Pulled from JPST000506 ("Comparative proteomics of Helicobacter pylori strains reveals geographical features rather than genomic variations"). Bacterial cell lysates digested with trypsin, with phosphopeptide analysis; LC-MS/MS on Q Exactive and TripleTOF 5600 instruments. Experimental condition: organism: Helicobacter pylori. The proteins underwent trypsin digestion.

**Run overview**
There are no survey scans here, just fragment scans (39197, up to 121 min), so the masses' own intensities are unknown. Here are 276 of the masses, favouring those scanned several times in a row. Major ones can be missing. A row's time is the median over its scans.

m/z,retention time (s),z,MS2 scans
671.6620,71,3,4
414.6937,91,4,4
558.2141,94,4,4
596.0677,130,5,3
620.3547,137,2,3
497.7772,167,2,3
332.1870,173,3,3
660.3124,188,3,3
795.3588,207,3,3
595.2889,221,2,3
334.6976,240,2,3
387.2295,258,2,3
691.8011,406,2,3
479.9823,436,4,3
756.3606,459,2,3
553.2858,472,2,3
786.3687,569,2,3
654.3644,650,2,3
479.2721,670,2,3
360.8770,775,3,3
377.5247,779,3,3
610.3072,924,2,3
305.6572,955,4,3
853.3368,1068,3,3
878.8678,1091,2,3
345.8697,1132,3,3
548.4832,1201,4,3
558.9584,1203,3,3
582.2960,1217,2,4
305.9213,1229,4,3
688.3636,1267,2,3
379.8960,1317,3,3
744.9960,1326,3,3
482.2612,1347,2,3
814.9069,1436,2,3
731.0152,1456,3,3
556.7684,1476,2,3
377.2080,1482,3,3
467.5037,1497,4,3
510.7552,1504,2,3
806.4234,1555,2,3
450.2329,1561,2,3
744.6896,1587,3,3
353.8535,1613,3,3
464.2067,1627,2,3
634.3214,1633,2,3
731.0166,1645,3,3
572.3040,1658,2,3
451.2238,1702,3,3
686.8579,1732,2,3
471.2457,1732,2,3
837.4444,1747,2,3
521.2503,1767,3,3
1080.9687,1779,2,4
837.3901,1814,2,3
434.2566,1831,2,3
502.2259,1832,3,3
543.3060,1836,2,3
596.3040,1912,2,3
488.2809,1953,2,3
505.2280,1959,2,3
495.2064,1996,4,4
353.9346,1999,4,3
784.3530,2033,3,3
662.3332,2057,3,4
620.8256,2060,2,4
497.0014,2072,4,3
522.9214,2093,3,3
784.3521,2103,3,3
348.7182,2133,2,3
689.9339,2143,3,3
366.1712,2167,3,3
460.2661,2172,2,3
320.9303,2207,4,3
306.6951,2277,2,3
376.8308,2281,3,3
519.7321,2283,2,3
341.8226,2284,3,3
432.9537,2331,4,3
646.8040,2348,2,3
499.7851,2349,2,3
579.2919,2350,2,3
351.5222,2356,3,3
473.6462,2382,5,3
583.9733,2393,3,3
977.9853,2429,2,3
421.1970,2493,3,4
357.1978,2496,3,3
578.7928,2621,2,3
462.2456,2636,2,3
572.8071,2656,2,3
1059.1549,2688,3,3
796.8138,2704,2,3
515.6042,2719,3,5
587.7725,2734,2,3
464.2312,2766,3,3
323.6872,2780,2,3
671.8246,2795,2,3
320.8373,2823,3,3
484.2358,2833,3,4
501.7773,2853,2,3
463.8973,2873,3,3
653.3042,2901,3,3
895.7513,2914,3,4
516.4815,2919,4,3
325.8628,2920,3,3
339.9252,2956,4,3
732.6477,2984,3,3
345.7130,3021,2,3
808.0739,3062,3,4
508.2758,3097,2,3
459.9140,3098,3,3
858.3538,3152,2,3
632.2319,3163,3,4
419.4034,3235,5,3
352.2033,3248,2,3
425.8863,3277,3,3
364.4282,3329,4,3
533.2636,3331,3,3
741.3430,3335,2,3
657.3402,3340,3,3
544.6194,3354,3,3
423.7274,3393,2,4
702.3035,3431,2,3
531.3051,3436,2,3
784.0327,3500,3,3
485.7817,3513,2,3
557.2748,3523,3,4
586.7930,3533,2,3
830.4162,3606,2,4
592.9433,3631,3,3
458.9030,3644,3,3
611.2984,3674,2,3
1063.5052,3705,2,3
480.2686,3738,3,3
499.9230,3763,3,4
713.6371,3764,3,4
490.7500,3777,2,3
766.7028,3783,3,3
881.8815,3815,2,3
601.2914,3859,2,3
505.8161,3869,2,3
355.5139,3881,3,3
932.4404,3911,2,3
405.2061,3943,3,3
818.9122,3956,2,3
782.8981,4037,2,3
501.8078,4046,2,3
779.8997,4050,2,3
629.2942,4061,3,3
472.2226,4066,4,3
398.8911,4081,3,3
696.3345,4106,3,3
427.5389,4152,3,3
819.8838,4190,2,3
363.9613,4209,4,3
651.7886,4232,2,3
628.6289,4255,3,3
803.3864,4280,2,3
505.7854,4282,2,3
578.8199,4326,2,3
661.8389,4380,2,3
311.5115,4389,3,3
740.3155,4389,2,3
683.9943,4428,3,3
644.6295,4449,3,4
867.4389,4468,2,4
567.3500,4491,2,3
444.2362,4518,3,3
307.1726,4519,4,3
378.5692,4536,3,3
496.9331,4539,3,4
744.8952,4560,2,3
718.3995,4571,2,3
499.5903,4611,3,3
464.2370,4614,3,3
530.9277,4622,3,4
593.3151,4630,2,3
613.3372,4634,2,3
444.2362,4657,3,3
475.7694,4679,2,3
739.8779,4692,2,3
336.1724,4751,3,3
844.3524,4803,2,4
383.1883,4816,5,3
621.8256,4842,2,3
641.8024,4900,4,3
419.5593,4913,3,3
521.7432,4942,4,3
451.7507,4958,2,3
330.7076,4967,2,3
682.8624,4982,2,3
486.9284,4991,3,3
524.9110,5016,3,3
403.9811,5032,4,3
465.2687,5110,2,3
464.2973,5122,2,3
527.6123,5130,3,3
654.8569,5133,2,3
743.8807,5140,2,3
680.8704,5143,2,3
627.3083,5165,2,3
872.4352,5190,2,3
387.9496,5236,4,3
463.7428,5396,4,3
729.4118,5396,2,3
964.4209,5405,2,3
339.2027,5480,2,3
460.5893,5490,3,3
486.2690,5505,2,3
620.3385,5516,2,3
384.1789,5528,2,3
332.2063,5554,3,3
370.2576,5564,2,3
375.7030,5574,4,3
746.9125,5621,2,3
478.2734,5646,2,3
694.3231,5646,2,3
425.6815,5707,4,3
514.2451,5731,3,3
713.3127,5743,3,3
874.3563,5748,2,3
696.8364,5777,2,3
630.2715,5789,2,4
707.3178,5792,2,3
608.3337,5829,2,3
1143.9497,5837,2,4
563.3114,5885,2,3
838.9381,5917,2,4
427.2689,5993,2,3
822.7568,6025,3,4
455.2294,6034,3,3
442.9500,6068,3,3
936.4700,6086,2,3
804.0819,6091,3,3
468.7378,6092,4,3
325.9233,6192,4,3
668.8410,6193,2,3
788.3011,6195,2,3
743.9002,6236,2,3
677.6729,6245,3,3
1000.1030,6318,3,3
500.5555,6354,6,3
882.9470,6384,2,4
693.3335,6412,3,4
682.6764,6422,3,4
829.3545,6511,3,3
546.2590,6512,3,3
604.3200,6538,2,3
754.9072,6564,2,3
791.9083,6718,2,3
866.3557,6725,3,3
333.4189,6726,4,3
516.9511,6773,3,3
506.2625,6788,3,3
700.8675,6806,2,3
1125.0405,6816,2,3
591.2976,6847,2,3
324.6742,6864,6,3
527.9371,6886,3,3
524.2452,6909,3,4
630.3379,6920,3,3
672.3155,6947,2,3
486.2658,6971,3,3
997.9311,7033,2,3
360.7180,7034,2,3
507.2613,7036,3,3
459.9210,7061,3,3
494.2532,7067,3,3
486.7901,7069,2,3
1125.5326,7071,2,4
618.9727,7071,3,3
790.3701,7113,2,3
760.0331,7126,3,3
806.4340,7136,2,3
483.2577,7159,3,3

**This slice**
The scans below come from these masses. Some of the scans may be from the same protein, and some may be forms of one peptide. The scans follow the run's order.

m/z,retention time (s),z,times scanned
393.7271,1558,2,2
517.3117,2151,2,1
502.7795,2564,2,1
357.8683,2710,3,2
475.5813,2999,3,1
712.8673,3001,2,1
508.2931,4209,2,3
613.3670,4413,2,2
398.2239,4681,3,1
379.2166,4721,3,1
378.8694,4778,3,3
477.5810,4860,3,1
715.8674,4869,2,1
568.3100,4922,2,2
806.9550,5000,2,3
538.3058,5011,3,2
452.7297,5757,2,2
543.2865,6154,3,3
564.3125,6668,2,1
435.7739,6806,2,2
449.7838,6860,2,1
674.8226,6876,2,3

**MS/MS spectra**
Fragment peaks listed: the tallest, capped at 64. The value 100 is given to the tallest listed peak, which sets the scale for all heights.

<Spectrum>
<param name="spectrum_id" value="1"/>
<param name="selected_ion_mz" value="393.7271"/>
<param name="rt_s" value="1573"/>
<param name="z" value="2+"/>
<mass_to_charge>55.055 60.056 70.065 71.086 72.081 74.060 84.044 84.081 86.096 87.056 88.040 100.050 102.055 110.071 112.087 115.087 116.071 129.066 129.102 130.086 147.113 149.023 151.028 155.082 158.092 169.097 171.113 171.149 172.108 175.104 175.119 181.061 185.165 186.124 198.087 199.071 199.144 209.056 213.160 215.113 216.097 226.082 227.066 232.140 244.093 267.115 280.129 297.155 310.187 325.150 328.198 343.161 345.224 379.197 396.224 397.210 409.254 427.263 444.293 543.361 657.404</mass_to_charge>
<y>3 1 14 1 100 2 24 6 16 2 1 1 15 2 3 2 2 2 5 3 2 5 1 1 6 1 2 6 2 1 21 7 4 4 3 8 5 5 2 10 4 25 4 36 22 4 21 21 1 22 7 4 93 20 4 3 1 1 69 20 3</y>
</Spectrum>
Peaks accounted for:
175.119,y1 +R
232.140,y2 +G
345.224,y3 +L
444.293,y4 +V
543.361,y5 +V
657.404,y6 +N
244.093,b2 +EN
343.161,b3 +V
158.092,y1-NH3
215.113,y2-NH3
328.198,y3-NH3
427.263,y4-NH3
226.082,b2-H2O
227.066,b2-NH3
325.150,b3-H2O
102.055,a1
216.097,a2
171.113,internal LG
171.149,internal VV-CO
185.165,internal VL-CO
199.144,internal VV
213.160,internal VL
72.081,immonium V
84.044,immonium E-H2O
86.096,immonium L/I
87.056,immonium N
112.087,immonium R-NH3
Best match: ENVVLGR
Confidence: 99%
From: Bifunctional DNA-directed RNA polymerase subunit beta-beta' (rpoBC, O25806)

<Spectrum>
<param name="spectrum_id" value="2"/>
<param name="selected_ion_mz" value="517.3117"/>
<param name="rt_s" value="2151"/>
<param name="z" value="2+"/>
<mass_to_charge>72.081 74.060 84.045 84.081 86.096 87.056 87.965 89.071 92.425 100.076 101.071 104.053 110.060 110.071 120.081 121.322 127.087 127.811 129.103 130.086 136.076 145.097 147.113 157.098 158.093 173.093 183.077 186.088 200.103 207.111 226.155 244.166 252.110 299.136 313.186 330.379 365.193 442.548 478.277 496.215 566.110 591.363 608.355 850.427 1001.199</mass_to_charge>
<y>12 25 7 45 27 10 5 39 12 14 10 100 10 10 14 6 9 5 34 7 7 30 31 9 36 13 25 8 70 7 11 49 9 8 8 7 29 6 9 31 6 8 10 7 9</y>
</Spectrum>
Peaks accounted for:
147.113,y1 +K
244.166,y2 +P
608.355,y5 +HNI
200.103,b2 +AQ
313.186,b3 +I
129.103,y1-H2O
130.086,y1-NH3
226.155,y2-H2O
183.077,b2-NH3
365.193,internal IHN
478.277,internal IIHN
84.045,immonium Q-NH3
84.081,immonium K-NH3
86.096,immonium L/I
87.056,immonium N
101.071,immonium Q
110.071,immonium H
Best match: AQIIHNIPK
Confidence: 50%
Lower-ranked matches: AQILHNIPK (prob. 50%)
From: prephenate dehydrogenase (A0A6F8E872)

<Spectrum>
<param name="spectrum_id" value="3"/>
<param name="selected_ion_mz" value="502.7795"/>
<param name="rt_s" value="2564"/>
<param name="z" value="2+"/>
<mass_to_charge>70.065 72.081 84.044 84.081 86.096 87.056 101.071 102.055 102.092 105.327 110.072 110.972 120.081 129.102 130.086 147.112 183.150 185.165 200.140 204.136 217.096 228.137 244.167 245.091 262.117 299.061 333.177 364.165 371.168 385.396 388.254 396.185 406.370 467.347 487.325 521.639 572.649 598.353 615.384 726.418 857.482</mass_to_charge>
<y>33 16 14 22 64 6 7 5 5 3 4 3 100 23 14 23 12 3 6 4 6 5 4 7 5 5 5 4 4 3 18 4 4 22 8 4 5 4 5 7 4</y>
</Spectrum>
Peaks accounted for:
147.112,y1 +K
388.254,y4 +GAI
487.325,y5 +V
244.167,y5++
615.384,y6 +Q
857.482,y8 +NQ
262.117,b2 +FN
129.102,y1-H2O
130.086,y1-NH3
598.353,y6-NH3
726.418,y7-NH3
245.091,b2-NH3
371.168,internal NQQ
72.081,immonium V
84.044,immonium Q-NH3
84.081,immonium K-NH3
86.096,immonium L/I
87.056,immonium N
101.071,immonium Q
120.081,immonium F
Best match: FNQQVGAIK
Confidence: 99%
From: Hemolysin D (BB432_01775, A0AAX0RKN9)

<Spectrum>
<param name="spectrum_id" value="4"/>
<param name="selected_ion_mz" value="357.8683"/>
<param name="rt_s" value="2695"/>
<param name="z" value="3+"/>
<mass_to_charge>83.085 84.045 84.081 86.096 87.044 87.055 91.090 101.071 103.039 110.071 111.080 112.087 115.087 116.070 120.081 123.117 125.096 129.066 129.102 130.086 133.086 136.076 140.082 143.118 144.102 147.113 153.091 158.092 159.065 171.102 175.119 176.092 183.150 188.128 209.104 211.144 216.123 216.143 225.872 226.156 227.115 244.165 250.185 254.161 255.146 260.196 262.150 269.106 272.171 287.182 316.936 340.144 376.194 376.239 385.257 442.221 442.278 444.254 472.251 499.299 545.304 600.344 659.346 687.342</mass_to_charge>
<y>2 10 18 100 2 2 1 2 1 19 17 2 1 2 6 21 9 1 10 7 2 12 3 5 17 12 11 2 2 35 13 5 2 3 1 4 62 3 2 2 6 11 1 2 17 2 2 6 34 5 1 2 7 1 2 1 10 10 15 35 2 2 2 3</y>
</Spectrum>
Peaks accounted for:
175.119,y1 +R
272.171,y2 +P
385.257,y3 +L
442.278,y4 +G
499.299,y5 +G
600.344,y6 +T
472.251,b4
687.342,b7 +TGG
158.092,y1-NH3
254.161,y2-H2O
255.146,y2-NH3
227.115,b2-NH3
216.143,a2
444.254,a4
659.346,a7
86.096,immonium L/I
112.087,immonium R-NH3
Best match: SRDITGGLPR
Confidence: 99%
From: Bifunctional DNA-directed RNA polymerase subunit beta-beta' (rpoBC, O25806)

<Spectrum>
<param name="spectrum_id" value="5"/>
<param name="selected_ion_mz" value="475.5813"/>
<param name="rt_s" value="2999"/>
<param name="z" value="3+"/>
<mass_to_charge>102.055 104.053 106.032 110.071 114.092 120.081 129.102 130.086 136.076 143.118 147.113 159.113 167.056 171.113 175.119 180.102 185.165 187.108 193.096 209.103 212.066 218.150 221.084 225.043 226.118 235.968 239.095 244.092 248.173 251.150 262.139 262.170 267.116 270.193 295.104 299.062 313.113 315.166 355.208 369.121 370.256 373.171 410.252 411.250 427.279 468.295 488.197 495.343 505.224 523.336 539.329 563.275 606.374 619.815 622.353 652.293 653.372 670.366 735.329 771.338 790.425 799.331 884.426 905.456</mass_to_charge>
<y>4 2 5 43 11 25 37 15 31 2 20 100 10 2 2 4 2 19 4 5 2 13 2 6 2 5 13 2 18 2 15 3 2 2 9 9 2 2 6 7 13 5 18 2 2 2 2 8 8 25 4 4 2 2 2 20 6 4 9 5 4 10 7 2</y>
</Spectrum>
Peaks accounted for:
147.113,y1 +K
218.150,y2 +A
355.208,y3 +H
468.295,y4 +L
539.329,y5 +A
653.372,y6 +N
790.425,y7 +H
905.456,y8 +D
563.275,y10++ +GY
619.815,y11++ +I
187.108,b2 +SV
129.102,y1-H2O
130.086,y1-NH3
159.113,a2
143.118,internal IG-CO
171.113,internal IG
209.103,internal HA
251.150,internal LH
110.071,immonium H
136.076,immonium Y
Best match: SVIGYDHNALHAK
Confidence: 99%
From: prephenate dehydrogenase (A0A6F8E872)

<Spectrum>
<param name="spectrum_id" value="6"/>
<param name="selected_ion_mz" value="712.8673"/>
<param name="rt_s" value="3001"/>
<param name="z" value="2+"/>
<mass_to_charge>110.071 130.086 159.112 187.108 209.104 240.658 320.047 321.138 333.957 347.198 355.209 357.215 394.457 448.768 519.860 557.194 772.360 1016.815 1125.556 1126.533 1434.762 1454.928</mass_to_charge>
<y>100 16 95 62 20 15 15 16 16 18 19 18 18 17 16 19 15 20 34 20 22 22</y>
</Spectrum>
Peaks accounted for:
355.209,y3 +HAK
1125.556,y10
187.108,b2 +SV
357.215,b4 +IG
772.360,b7 +YDH
130.086,y1-NH3
159.112,a2
209.104,internal HA
110.071,immonium H
Best match: SVIGYDHNALHAK
Confidence: 90%
From: prephenate dehydrogenase (A0A6F8E872)

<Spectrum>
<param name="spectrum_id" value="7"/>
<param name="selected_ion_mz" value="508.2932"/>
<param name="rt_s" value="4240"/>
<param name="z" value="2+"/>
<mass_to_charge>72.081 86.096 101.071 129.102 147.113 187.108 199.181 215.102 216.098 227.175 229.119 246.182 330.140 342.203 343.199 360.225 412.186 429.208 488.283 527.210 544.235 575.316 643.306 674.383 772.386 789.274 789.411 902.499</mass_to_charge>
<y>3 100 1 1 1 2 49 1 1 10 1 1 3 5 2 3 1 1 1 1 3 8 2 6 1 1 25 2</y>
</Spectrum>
Peaks accounted for:
147.113,y1 +K
246.182,y2 +V
360.225,y3 +N
488.283,y4 +Q
575.316,y5 +S
674.383,y6 +V
789.411,y7 +D
902.499,y8 +I
227.175,b2 +LI
342.203,b3 +D
129.102,y1-H2O
343.199,y3-NH3
772.386,y7-NH3
199.181,a2
187.108,internal VS
215.102,internal DV
216.098,internal SQ
229.119,internal ID
330.140,internal SQN
429.208,internal VSQN
72.081,immonium V
86.096,immonium L/I
101.071,immonium Q
Best match: LIDVSQNVK
Confidence: 99%
From: Bifunctional DNA-directed RNA polymerase subunit beta-beta' (rpoBC, O25806)

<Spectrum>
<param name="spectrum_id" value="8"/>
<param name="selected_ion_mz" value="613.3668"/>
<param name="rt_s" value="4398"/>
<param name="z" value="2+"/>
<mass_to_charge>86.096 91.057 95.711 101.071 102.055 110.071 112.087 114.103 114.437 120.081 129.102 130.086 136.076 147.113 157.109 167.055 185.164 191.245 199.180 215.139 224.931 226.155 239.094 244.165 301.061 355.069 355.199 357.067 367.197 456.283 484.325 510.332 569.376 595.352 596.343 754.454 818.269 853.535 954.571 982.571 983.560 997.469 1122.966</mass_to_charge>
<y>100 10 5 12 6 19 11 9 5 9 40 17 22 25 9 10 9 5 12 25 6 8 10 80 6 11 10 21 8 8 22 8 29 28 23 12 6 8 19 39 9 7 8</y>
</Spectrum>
Peaks accounted for:
147.113,y1 +K
244.165,y2 +P
754.454,b7
853.535,b8 +V
982.571,b9 +E
129.102,y1-H2O
130.086,y1-NH3
226.155,y2-H2O
355.199,y3-H2O
954.571,a9
86.096,immonium L/I
102.055,immonium E
112.087,immonium R-NH3
Best match: RNASILVVEPK
Confidence: 85%
From: Bifunctional DNA-directed RNA polymerase subunit beta-beta' (rpoBC, O25806)

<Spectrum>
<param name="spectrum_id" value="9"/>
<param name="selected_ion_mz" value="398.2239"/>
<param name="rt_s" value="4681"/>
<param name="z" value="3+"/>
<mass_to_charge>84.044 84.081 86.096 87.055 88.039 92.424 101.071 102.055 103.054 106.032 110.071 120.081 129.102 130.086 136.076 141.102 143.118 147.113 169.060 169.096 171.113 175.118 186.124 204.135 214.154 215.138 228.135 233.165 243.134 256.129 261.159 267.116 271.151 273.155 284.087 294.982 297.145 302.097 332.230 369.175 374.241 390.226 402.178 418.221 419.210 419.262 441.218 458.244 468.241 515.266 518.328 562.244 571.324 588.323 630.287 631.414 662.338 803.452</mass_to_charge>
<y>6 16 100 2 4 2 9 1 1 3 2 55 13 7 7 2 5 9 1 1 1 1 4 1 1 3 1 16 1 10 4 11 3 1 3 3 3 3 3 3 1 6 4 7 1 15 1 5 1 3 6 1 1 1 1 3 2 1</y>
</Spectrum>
Peaks accounted for:
147.113,y1 +K
332.230,y2 +K[Carbamidomethyl]
419.262,y3 +S
518.328,y4 +V
631.414,y5 +L
803.452,y7 +GD
261.159,b2 +FI
562.244,b5 +EGD
129.102,y1-H2O
130.086,y1-NH3
458.244,y8-NH3++
515.266,b9-NH3++
233.165,a2
215.138,internal IE-CO
243.134,internal IE
273.155,internal SK[Carbamidomethyl]
284.087,internal EGD-H2O
302.097,internal EGD
84.044,immonium E-H2O
84.081,immonium K-NH3
86.096,immonium L/I
88.039,immonium D
102.055,immonium E
120.081,immonium F
Best match: FIEGDLVSK[Carbamidomethyl]K
Confidence: 75%
From: Bifunctional DNA-directed RNA polymerase subunit beta-beta' (rpoBC, O25806), if the peptide is right

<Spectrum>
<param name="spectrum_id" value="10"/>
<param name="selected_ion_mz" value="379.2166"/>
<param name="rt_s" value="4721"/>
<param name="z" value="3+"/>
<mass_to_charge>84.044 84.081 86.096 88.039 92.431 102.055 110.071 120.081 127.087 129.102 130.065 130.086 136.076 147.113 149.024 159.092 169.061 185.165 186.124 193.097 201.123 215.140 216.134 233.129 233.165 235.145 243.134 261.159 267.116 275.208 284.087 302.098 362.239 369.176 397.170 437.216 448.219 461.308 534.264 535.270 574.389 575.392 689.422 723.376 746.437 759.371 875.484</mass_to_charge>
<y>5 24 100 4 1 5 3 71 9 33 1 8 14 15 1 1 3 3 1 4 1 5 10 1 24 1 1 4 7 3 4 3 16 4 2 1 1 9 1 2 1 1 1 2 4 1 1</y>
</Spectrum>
Peaks accounted for:
147.113,y1 +K
275.208,y2 +K
362.239,y3 +S
461.308,y4 +V
574.389,y5 +L
689.422,y6 +D
746.437,y7 +G
875.484,y8 +E
261.159,b2 +FI
129.102,y1-H2O
130.086,y1-NH3
233.165,a2
215.140,internal IE-CO
216.134,internal SK
243.134,internal IE
284.087,internal EGD-H2O
302.098,internal EGD
84.044,immonium E-H2O
84.081,immonium K-NH3
86.096,immonium L/I
88.039,immonium D
102.055,immonium E
120.081,immonium F
Best match: FIEGDLVSKK
Confidence: 99%
From: Bifunctional DNA-directed RNA polymerase subunit beta-beta' (rpoBC, O25806)

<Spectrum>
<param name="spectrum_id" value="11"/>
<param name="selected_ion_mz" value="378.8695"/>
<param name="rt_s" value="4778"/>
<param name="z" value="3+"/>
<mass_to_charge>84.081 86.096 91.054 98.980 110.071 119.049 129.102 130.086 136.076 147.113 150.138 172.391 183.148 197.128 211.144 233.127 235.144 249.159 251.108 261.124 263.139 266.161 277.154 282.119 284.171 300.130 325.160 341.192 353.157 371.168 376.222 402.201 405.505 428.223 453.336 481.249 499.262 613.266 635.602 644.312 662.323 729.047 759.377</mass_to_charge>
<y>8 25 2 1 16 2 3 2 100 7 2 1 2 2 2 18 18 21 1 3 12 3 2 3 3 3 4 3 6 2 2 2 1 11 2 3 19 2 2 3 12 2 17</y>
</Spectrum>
Peaks accounted for:
147.113,y1 +K
284.171,y2 +H
341.192,y3 +G
428.223,y4 +S
499.262,y5 +A
662.323,y6 +Y
759.377,y7 +P
263.139,b2 +VY
376.222,b3 +L
129.102,y1-H2O
130.086,y1-NH3
266.161,y2-H2O
481.249,y5-H2O
644.312,y6-H2O
235.144,a2
183.148,internal LP-CO
211.144,internal LP
233.127,internal PY-CO
249.159,internal YL-CO
261.124,internal PY
277.154,internal YL
282.119,internal SGH
353.157,internal ASGH
84.081,immonium K-NH3
86.096,immonium L/I
110.071,immonium H
136.076,immonium Y
Best match: VYLPYASGHK
Confidence: 99%
From: Bifunctional DNA-directed RNA polymerase subunit beta-beta' (rpoBC, O25806)

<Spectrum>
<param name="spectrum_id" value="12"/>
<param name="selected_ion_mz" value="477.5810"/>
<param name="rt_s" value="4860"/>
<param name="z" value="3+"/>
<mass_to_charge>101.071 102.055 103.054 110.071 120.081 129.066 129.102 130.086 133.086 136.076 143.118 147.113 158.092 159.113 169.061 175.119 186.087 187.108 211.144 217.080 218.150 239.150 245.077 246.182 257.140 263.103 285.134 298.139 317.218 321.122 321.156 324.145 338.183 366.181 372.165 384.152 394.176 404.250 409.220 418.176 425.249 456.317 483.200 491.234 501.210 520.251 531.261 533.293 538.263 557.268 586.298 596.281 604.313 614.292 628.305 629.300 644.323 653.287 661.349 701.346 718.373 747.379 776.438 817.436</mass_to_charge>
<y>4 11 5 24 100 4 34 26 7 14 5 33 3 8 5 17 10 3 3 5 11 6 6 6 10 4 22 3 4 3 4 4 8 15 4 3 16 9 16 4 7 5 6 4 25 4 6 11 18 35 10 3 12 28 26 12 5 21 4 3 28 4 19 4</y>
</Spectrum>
Peaks accounted for:
147.113,y1 +K
218.150,y2 +A
317.218,y3 +V
159.113,y3++
404.250,y4 +S
533.293,y5 +E
661.349,y6 +Q
718.373,y7 +G
817.436,y8 +V
409.220,y8++
285.134,b2 +HF
372.165,b3 +S
501.210,b4 +E
614.292,b5 +L
129.102,y1-H2O
130.086,y1-NH3
644.323,y6-NH3
701.346,y7-NH3
483.200,b4-H2O
596.281,b5-H2O
257.140,a2
586.298,a5
158.092,internal GQ-CO
186.087,internal GQ
187.108,internal SV
217.080,internal SE
101.071,immonium Q
102.055,immonium E
110.071,immonium H
120.081,immonium F
Best match: HFSELVGQESVAK
Confidence: 99%
From: DNA polymerase III subunit gamma/tau (dnaX, A0A2A6XF05)
Probably co-isolated: VREGDAFDEAYR, 3+, precursor 476.56. Ions: y1 175.119, y2 338.183, y4 538.263, b5 557.268, b6 628.305, y5 653.287

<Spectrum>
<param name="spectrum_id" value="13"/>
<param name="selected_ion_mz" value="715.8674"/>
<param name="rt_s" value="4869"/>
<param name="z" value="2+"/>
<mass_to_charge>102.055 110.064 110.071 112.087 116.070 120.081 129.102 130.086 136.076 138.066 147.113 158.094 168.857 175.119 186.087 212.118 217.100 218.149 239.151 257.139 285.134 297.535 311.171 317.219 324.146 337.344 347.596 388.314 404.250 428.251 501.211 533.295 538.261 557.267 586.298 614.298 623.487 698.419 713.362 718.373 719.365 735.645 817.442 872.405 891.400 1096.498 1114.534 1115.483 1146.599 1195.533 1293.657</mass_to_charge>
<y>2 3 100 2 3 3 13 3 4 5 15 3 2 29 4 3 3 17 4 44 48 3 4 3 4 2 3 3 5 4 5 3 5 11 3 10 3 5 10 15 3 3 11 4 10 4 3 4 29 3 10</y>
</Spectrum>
The same neutral mass as scan 12, in a different charge state and at about the same time. Shared peaks include that scan's b5, y1, y2, y3, y4, y5, y7 and y8.
Peaks accounted for:
147.113,y1 +K
218.149,y2 +A
317.219,y3 +V
404.250,y4 +S
533.295,y5 +E
718.373,y7 +GQ
817.442,y8 +V
1146.599,y11 +SEL
1293.657,y12 +F
285.134,b2 +HF
501.211,b4 +SE
614.298,b5 +L
713.362,b6 +V
129.102,y1-H2O
130.086,y1-NH3
1096.498,b10-H2O
257.139,a2
586.298,a5
158.094,internal GQ-CO
186.087,internal GQ
102.055,immonium E
110.071,immonium H
120.081,immonium F
Best match: HFSELVGQESVAK
Confidence: 99%
From: DNA polymerase III subunit gamma/tau (dnaX, A0A2A6XF05)

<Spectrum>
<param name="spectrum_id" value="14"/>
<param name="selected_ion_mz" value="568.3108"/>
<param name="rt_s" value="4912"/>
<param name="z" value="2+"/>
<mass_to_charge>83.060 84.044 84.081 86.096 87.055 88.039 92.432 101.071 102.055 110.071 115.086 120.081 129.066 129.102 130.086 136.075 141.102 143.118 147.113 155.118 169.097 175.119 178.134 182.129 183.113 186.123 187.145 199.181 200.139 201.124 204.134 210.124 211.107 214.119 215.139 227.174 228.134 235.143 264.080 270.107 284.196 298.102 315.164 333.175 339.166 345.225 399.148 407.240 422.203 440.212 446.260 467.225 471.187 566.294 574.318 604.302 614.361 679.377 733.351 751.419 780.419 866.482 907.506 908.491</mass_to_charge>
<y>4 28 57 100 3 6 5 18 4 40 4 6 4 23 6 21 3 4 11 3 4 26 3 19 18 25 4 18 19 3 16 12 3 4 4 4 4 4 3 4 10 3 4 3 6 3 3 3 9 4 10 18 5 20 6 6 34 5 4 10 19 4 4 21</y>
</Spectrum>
Peaks accounted for:
175.119,y1 +R
467.225,y3 +YE
566.294,y4 +V
679.377,y5 +L
780.419,y6 +T
908.491,y7 +Q
228.134,b2 +QV
210.124,b2-H2O
211.107,b2-NH3
339.166,b3-NH3
440.212,b4-NH3
101.071,a1
200.139,a2
84.044,immonium E-H2O
86.096,immonium L/I
102.055,immonium E
136.075,immonium Y
Best match: QVQTLVYER
Confidence: 99%
From: DNA polymerase III subunit gamma/tau (dnaX, A0A2A6XF05)

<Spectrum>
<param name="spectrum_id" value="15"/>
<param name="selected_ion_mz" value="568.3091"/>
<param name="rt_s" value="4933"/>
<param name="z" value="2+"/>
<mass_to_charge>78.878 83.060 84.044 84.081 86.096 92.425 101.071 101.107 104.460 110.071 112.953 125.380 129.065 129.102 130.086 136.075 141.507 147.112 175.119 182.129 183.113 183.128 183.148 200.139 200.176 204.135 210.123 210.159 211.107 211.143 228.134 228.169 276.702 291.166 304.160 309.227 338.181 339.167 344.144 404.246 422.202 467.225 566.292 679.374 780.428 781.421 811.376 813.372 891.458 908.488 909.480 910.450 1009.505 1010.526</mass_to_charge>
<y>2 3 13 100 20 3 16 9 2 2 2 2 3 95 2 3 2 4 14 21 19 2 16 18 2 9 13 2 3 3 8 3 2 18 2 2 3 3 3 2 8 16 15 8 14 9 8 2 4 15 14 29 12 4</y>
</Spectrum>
The same precursor as scan 14 and at about the same time. The peaks in common include that scan's b2, y1, y3, y4, y5, y6 and y7.
Peaks accounted for:
175.119,y1 +R
304.160,y2 +E
467.225,y3 +Y
566.292,y4 +V
679.374,y5 +L
780.428,y6 +T
908.488,y7 +Q
228.134,b2 +QV
891.458,y7-NH3
210.123,b2-H2O
211.107,b2-NH3
338.181,b3-H2O
339.167,b3-NH3
101.071,a1
200.139,a2
84.044,immonium E-H2O
86.096,immonium L/I
136.075,immonium Y
Best match: QVQTLVYER
Confidence: 99%
From: DNA polymerase III subunit gamma/tau (dnaX, A0A2A6XF05)

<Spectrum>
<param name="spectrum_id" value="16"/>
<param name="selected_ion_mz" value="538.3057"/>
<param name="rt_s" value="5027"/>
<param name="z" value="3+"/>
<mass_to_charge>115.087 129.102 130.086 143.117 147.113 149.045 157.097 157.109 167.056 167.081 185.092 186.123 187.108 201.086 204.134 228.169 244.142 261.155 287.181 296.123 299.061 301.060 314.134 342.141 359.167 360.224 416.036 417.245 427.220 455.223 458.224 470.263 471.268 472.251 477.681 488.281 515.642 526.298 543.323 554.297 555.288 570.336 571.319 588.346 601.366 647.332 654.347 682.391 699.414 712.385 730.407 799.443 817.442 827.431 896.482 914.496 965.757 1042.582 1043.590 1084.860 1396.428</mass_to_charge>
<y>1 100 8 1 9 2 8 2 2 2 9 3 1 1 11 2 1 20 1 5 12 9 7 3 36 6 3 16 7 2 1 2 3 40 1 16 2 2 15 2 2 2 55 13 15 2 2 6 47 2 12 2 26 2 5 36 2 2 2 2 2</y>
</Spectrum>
Peaks accounted for:
147.113,y1 +K
204.134,y2 +G
261.155,y3 +G
360.224,y4 +V
417.245,y5 +G
488.281,y6 +A
601.366,y7 +L
730.407,y8 +E
817.442,y9 +S
914.496,y10 +P
1042.582,y11 +K
244.142,b2 +RS
359.167,b3 +D
472.251,b4 +I
571.319,b5 +V
699.414,b6 +K
129.102,y1-H2O
130.086,y1-NH3
186.123,y2-H2O
187.108,y2-NH3
896.482,y10-H2O
342.141,b3-NH3
455.223,b4-NH3
554.297,b5-NH3
682.391,b6-NH3
543.323,a5
157.097,internal GV
167.081,internal PS-H2O
185.092,internal PS
228.169,internal VK
296.123,internal PSE-H2O
314.134,internal PSE
427.220,internal PSEL
1043.590,y11 M+1
Best match: RSDIVKPSELAGVGGK
Confidence: 99%
From: Bifunctional DNA-directed RNA polymerase subunit beta-beta' (rpoBC, O25806)

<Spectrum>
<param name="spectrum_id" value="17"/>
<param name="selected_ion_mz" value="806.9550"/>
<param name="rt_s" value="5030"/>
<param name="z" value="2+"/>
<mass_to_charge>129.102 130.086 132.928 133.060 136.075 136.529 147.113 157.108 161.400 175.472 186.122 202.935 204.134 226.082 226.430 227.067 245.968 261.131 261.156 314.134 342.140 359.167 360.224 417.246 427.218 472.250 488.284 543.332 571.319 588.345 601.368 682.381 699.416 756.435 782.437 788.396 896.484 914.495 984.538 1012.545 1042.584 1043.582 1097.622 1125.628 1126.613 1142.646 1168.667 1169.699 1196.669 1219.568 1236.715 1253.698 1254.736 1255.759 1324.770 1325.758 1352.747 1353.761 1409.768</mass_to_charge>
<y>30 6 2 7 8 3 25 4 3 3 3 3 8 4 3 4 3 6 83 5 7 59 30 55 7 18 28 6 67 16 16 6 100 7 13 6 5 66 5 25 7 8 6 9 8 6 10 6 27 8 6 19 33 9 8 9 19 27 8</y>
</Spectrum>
The same neutral mass as scan 16, in a different charge state and at about the same time. Recurring here: that scan's y2, y3, y4, y5, y6, y7, y10 and y11.
Peaks accounted for:
147.113,y1 +K
204.134,y2 +G
261.156,y3 +G
360.224,y4 +V
417.246,y5 +G
488.284,y6 +A
601.368,y7 +L
914.495,y10 +PSE
1042.584,y11 +K
1254.736,y13 +IV
359.167,b3 +RSD
472.250,b4 +I
571.319,b5 +V
699.416,b6 +K
1012.545,b9 +PSE
1125.628,b10 +L
1196.669,b11 +A
1253.698,b12 +G
1352.747,b13 +V
1409.768,b14 +G
129.102,y1-H2O
130.086,y1-NH3
186.122,y2-H2O
896.484,y10-H2O
342.140,b3-NH3
682.381,b6-NH3
1168.667,a11
314.134,internal PSE
427.218,internal PSEL
1043.582,y11 M+1
1353.761,b13 M+1
Best match: RSDIVKPSELAGVGGK
Confidence: 99%
From: Bifunctional DNA-directed RNA polymerase subunit beta-beta' (rpoBC, O25806)

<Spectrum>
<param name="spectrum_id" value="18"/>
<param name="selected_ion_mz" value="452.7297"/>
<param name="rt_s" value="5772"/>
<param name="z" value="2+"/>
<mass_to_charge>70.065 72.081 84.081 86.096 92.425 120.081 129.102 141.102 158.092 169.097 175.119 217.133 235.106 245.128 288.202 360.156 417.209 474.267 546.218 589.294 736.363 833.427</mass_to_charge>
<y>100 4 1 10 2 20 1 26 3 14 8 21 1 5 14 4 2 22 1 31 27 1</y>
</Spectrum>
Peaks accounted for:
175.119,y1 +R
288.202,y2 +L
474.267,y4 +GE
589.294,y5 +D
736.363,y6 +F
417.209,y7++ +P
169.097,b2 +AP
158.092,y1-NH3
141.102,a2
217.133,internal PF-CO
245.128,internal PF
360.156,internal PFD
546.218,internal PFDGE
70.065,immonium P
86.096,immonium L/I
120.081,immonium F
Best match: APFDGELR
Confidence: 99%
From: Bifunctional DNA-directed RNA polymerase subunit beta-beta' (rpoBC, O25806)

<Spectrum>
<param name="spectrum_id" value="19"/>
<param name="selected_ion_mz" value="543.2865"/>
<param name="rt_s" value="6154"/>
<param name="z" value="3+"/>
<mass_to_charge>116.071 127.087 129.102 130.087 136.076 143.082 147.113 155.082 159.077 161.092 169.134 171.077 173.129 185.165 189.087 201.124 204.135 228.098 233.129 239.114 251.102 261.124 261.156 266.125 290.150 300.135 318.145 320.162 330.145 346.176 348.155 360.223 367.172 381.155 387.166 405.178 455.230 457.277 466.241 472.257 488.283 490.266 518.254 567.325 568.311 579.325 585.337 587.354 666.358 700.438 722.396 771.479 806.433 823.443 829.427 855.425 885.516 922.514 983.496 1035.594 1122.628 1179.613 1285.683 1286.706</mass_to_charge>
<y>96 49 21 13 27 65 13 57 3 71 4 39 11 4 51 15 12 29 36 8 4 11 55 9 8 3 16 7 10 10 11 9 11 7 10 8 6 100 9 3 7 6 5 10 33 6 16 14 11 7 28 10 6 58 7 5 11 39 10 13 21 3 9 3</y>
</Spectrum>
Peaks accounted for:
147.113,y1 +K
204.135,y2 +G
261.156,y3 +G
360.223,y4 +V
457.277,y5 +P
585.337,y6 +Q
722.396,y7 +H
823.443,y8 +T
922.514,y9 +V
1035.594,y10 +L
1122.628,y11 +S
1285.683,y12 +Y
189.087,b2 +ST
129.102,y1-H2O
130.087,y1-NH3
568.311,y6-NH3
171.077,b2-H2O
228.098,b3-H2O
161.092,a2
127.087,internal GP-CO
155.082,internal GP
159.077,internal TG
173.129,internal SL-CO
201.124,internal SL
233.129,internal PY-CO
239.114,internal TH
251.102,internal YS
261.124,internal PY
266.125,internal HQ
318.145,internal GPY
330.145,internal PYS-H2O
348.155,internal PYS
367.172,internal THQ
405.178,internal GPYS
466.241,internal VTHQ
136.076,immonium Y
Best match: STGPYSLVTHQPVGGK
Confidence: 99%
From: Bifunctional DNA-directed RNA polymerase subunit beta-beta' (rpoBC, O25806)

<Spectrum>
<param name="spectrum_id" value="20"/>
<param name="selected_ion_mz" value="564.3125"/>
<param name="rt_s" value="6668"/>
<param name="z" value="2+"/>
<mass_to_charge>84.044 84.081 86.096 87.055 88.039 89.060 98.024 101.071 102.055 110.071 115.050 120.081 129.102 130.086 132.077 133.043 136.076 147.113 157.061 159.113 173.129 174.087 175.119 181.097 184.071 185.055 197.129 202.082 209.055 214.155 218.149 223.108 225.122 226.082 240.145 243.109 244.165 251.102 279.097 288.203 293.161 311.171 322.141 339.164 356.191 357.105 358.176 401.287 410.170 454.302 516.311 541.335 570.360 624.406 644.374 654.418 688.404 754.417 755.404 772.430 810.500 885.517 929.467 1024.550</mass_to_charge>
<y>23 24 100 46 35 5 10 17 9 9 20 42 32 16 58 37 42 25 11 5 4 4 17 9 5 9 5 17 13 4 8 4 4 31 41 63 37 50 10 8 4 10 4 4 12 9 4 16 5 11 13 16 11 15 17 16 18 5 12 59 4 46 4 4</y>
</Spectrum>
Peaks accounted for:
175.119,y1 +R
288.203,y2 +L
401.287,y3 +I
516.311,y4 +D
644.374,y5 +Q
772.430,y6 +Q
885.517,y7 +I
243.109,b2 +NQ
356.191,b3 +I
754.417,y6-H2O
755.404,y6-NH3
226.082,b2-NH3
339.164,b3-NH3
87.055,a1
84.044,immonium Q-NH3
86.096,immonium L/I
88.039,immonium D
101.071,immonium Q
Best match: NQIQQDILR
Confidence: 99%
From: Riboflavin biosynthesis protein (B0X69_03680, A0A2A6T345)

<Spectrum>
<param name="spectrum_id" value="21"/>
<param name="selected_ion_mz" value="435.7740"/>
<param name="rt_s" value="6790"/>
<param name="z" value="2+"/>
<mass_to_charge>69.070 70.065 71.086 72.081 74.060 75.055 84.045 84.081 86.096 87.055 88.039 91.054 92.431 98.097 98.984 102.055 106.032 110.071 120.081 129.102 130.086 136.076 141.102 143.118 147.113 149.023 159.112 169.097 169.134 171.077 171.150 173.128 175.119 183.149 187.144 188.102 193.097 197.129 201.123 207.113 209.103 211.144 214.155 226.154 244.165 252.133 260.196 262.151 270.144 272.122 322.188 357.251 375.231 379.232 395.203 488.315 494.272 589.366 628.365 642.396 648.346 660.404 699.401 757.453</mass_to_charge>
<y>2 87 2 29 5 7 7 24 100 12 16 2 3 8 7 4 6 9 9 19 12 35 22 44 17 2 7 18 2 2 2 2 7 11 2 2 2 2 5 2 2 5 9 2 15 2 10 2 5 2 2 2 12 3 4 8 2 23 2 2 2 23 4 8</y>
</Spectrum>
Peaks accounted for:
175.119,y1 +R
262.151,y2 +S
375.231,y3 +L
488.315,y4 +I
589.366,y5 +T
660.404,y6 +A
757.453,y7 +P
379.232,y7++
211.144,b2 +LP
642.396,y6-H2O
322.188,y6-NH3++
183.149,a2
141.102,internal PA-CO
169.097,internal PA
173.128,internal LS-CO
201.123,internal LS
252.133,internal PAT-H2O
270.144,internal PAT
70.065,immonium P
74.060,immonium T
86.096,immonium L/I
Best match: LPATILSR
Confidence: 99%
From: DNA polymerase III subunit gamma/tau (dnaX, A0A2A6XF05)

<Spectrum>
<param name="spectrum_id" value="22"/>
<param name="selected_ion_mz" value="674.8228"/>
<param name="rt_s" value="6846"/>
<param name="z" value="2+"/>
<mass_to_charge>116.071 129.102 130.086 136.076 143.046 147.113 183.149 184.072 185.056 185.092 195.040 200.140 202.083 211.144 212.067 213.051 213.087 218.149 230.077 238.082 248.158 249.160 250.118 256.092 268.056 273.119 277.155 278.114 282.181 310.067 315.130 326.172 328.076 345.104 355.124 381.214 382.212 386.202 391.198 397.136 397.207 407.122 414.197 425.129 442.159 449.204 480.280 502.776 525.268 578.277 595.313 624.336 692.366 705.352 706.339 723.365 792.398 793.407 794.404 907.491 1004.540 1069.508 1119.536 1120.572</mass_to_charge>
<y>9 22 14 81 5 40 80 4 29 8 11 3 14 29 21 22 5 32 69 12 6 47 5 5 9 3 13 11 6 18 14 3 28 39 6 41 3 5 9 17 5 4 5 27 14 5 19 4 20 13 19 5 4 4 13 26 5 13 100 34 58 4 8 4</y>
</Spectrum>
Peaks accounted for:
147.113,y1 +K
218.149,y2 +A
381.214,y3 +Y
480.280,y4 +V
595.313,y5 +D
723.365,y6 +Q
794.404,y7 +A
907.491,y8 +I
1004.540,y9 +P
502.776,y9++
230.077,b2 +DN
345.104,b3 +D
442.159,b4 +P
129.102,y1-H2O
130.086,y1-NH3
200.140,y2-H2O
578.277,y5-NH3
705.352,y6-H2O
706.339,y6-NH3
212.067,b2-H2O
213.051,b2-NH3
328.076,b3-NH3
425.129,b4-NH3
202.083,a2
183.149,internal PI-CO
185.092,internal DP-CO
211.144,internal PI
213.087,internal DP
282.181,internal PIA
315.130,internal AQD
326.172,internal DPI
397.207,internal DPIA
414.197,internal AQDV
449.204,internal DVYA
525.268,internal PIAQD
624.336,internal PIAQDV
136.076,immonium Y
Best match: DNDPIAQDVYAK
Confidence: 99%
From: Bifunctional DNA-directed RNA polymerase subunit beta-beta' (rpoBC, O25806)

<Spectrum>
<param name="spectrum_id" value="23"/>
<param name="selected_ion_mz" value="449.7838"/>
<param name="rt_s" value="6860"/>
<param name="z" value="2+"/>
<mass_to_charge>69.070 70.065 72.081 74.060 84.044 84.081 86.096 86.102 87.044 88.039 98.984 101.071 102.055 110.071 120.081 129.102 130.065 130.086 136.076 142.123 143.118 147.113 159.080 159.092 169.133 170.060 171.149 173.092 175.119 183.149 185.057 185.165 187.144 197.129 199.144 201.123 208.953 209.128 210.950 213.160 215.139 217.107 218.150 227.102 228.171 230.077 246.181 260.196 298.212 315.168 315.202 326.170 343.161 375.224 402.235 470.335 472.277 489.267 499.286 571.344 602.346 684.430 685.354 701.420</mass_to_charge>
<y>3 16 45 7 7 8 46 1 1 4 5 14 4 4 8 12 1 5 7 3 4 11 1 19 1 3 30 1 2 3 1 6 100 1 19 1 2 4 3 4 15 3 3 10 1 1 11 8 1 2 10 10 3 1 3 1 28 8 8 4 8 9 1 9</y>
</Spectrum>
Peaks accounted for:
147.113,y1 +K
246.181,y2 +V
375.224,y3 +E
472.277,y4 +P
571.344,y5 +V
684.430,y6 +I
215.139,b2 +TI
129.102,y1-H2O
130.086,y1-NH3
228.171,y2-H2O
197.129,b2-H2O
74.060,a1
187.144,a2
185.165,internal IV-CO
213.160,internal IV
227.102,internal PE
326.170,internal VPE
70.065,immonium P
72.081,immonium V
84.044,immonium E-H2O
84.081,immonium K-NH3
86.096,immonium L/I
102.055,immonium E
Best match: TIIVPEVK
Confidence: 99%
From: Riboflavin biosynthesis protein (B0X69_03680, A0A2A6T345)

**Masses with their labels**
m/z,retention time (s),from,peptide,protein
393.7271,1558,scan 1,ENVVLGR,rpoBC
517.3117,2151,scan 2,AQIIHNIPK (I or L uncertain),prephenate dehydrogenase (A0A6F8E872)
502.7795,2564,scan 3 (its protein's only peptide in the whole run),FNQQVGAIK,Hemolysin D (A0AAX0RKN9) (rests on one peptide)
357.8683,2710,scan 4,SRDITGGLPR,rpoBC
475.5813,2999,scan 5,SVIGYDHNALHAK,prephenate dehydrogenase (A0A6F8E872)
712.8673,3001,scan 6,SVIGYDHNALHAK,prephenate dehydrogenase (A0A6F8E872)
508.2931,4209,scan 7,LIDVSQNVK,rpoBC
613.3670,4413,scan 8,RNASILVVEPK,rpoBC
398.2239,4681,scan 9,FIEGDLVSK[Carbamidomethyl]K (uncertain),"rpoBC, if the peptide is right"
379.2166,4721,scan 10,FIEGDLVSKK,rpoBC
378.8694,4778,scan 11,VYLPYASGHK,rpoBC
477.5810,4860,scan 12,HFSELVGQESVAK,dnaX
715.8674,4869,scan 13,HFSELVGQESVAK,dnaX
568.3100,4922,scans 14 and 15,QVQTLVYER,dnaX
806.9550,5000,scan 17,RSDIVKPSELAGVGGK,rpoBC
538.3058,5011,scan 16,RSDIVKPSELAGVGGK,rpoBC
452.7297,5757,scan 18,APFDGELR,rpoBC
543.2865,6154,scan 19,STGPYSLVTHQPVGGK,rpoBC
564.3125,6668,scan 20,NQIQQDILR,Riboflavin biosynthesis protein (A0A2A6T345)
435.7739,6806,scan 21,LPATILSR,dnaX
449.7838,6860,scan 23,TIIVPEVK,Riboflavin biosynthesis protein (A0A2A6T345)
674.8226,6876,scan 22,DNDPIAQDVYAK,rpoBC

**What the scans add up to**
- Scans 1, 4, 7, 8, 10, 11, 16, 17, 18, 19 and 22: 10 peptides of Bifunctional DNA-directed RNA polymerase subunit beta-beta' (rpoBC, O25806). These scans cover residues 1279-1294, 2165-2173, 2344-2354, 2357-2364, 2389-2404, 2409-2418, 2449-2460, 2640-2649, 2784-2793 and 2859-2865 of its 2890 residues. Scan 9 may belong here too.
- Scans 2, 5 and 6: 2 peptides of prephenate dehydrogenase (A0A6F8E872). These scans cover residues 27-39 and 95-103 of its 275 residues.
- Scans 12, 13, 14, 15 and 21: 3 peptides of DNA polymerase III subunit gamma/tau (dnaX, A0A2A6XF05). These scans cover residues 12-24, 160-167 and 415-423 of its 600 residues.
- Scans 20 and 23: 2 peptides of Riboflavin biosynthesis protein (B0X69_03680, A0A2A6T345). These scans cover residues 124-131 and 266-274 of its 280 residues.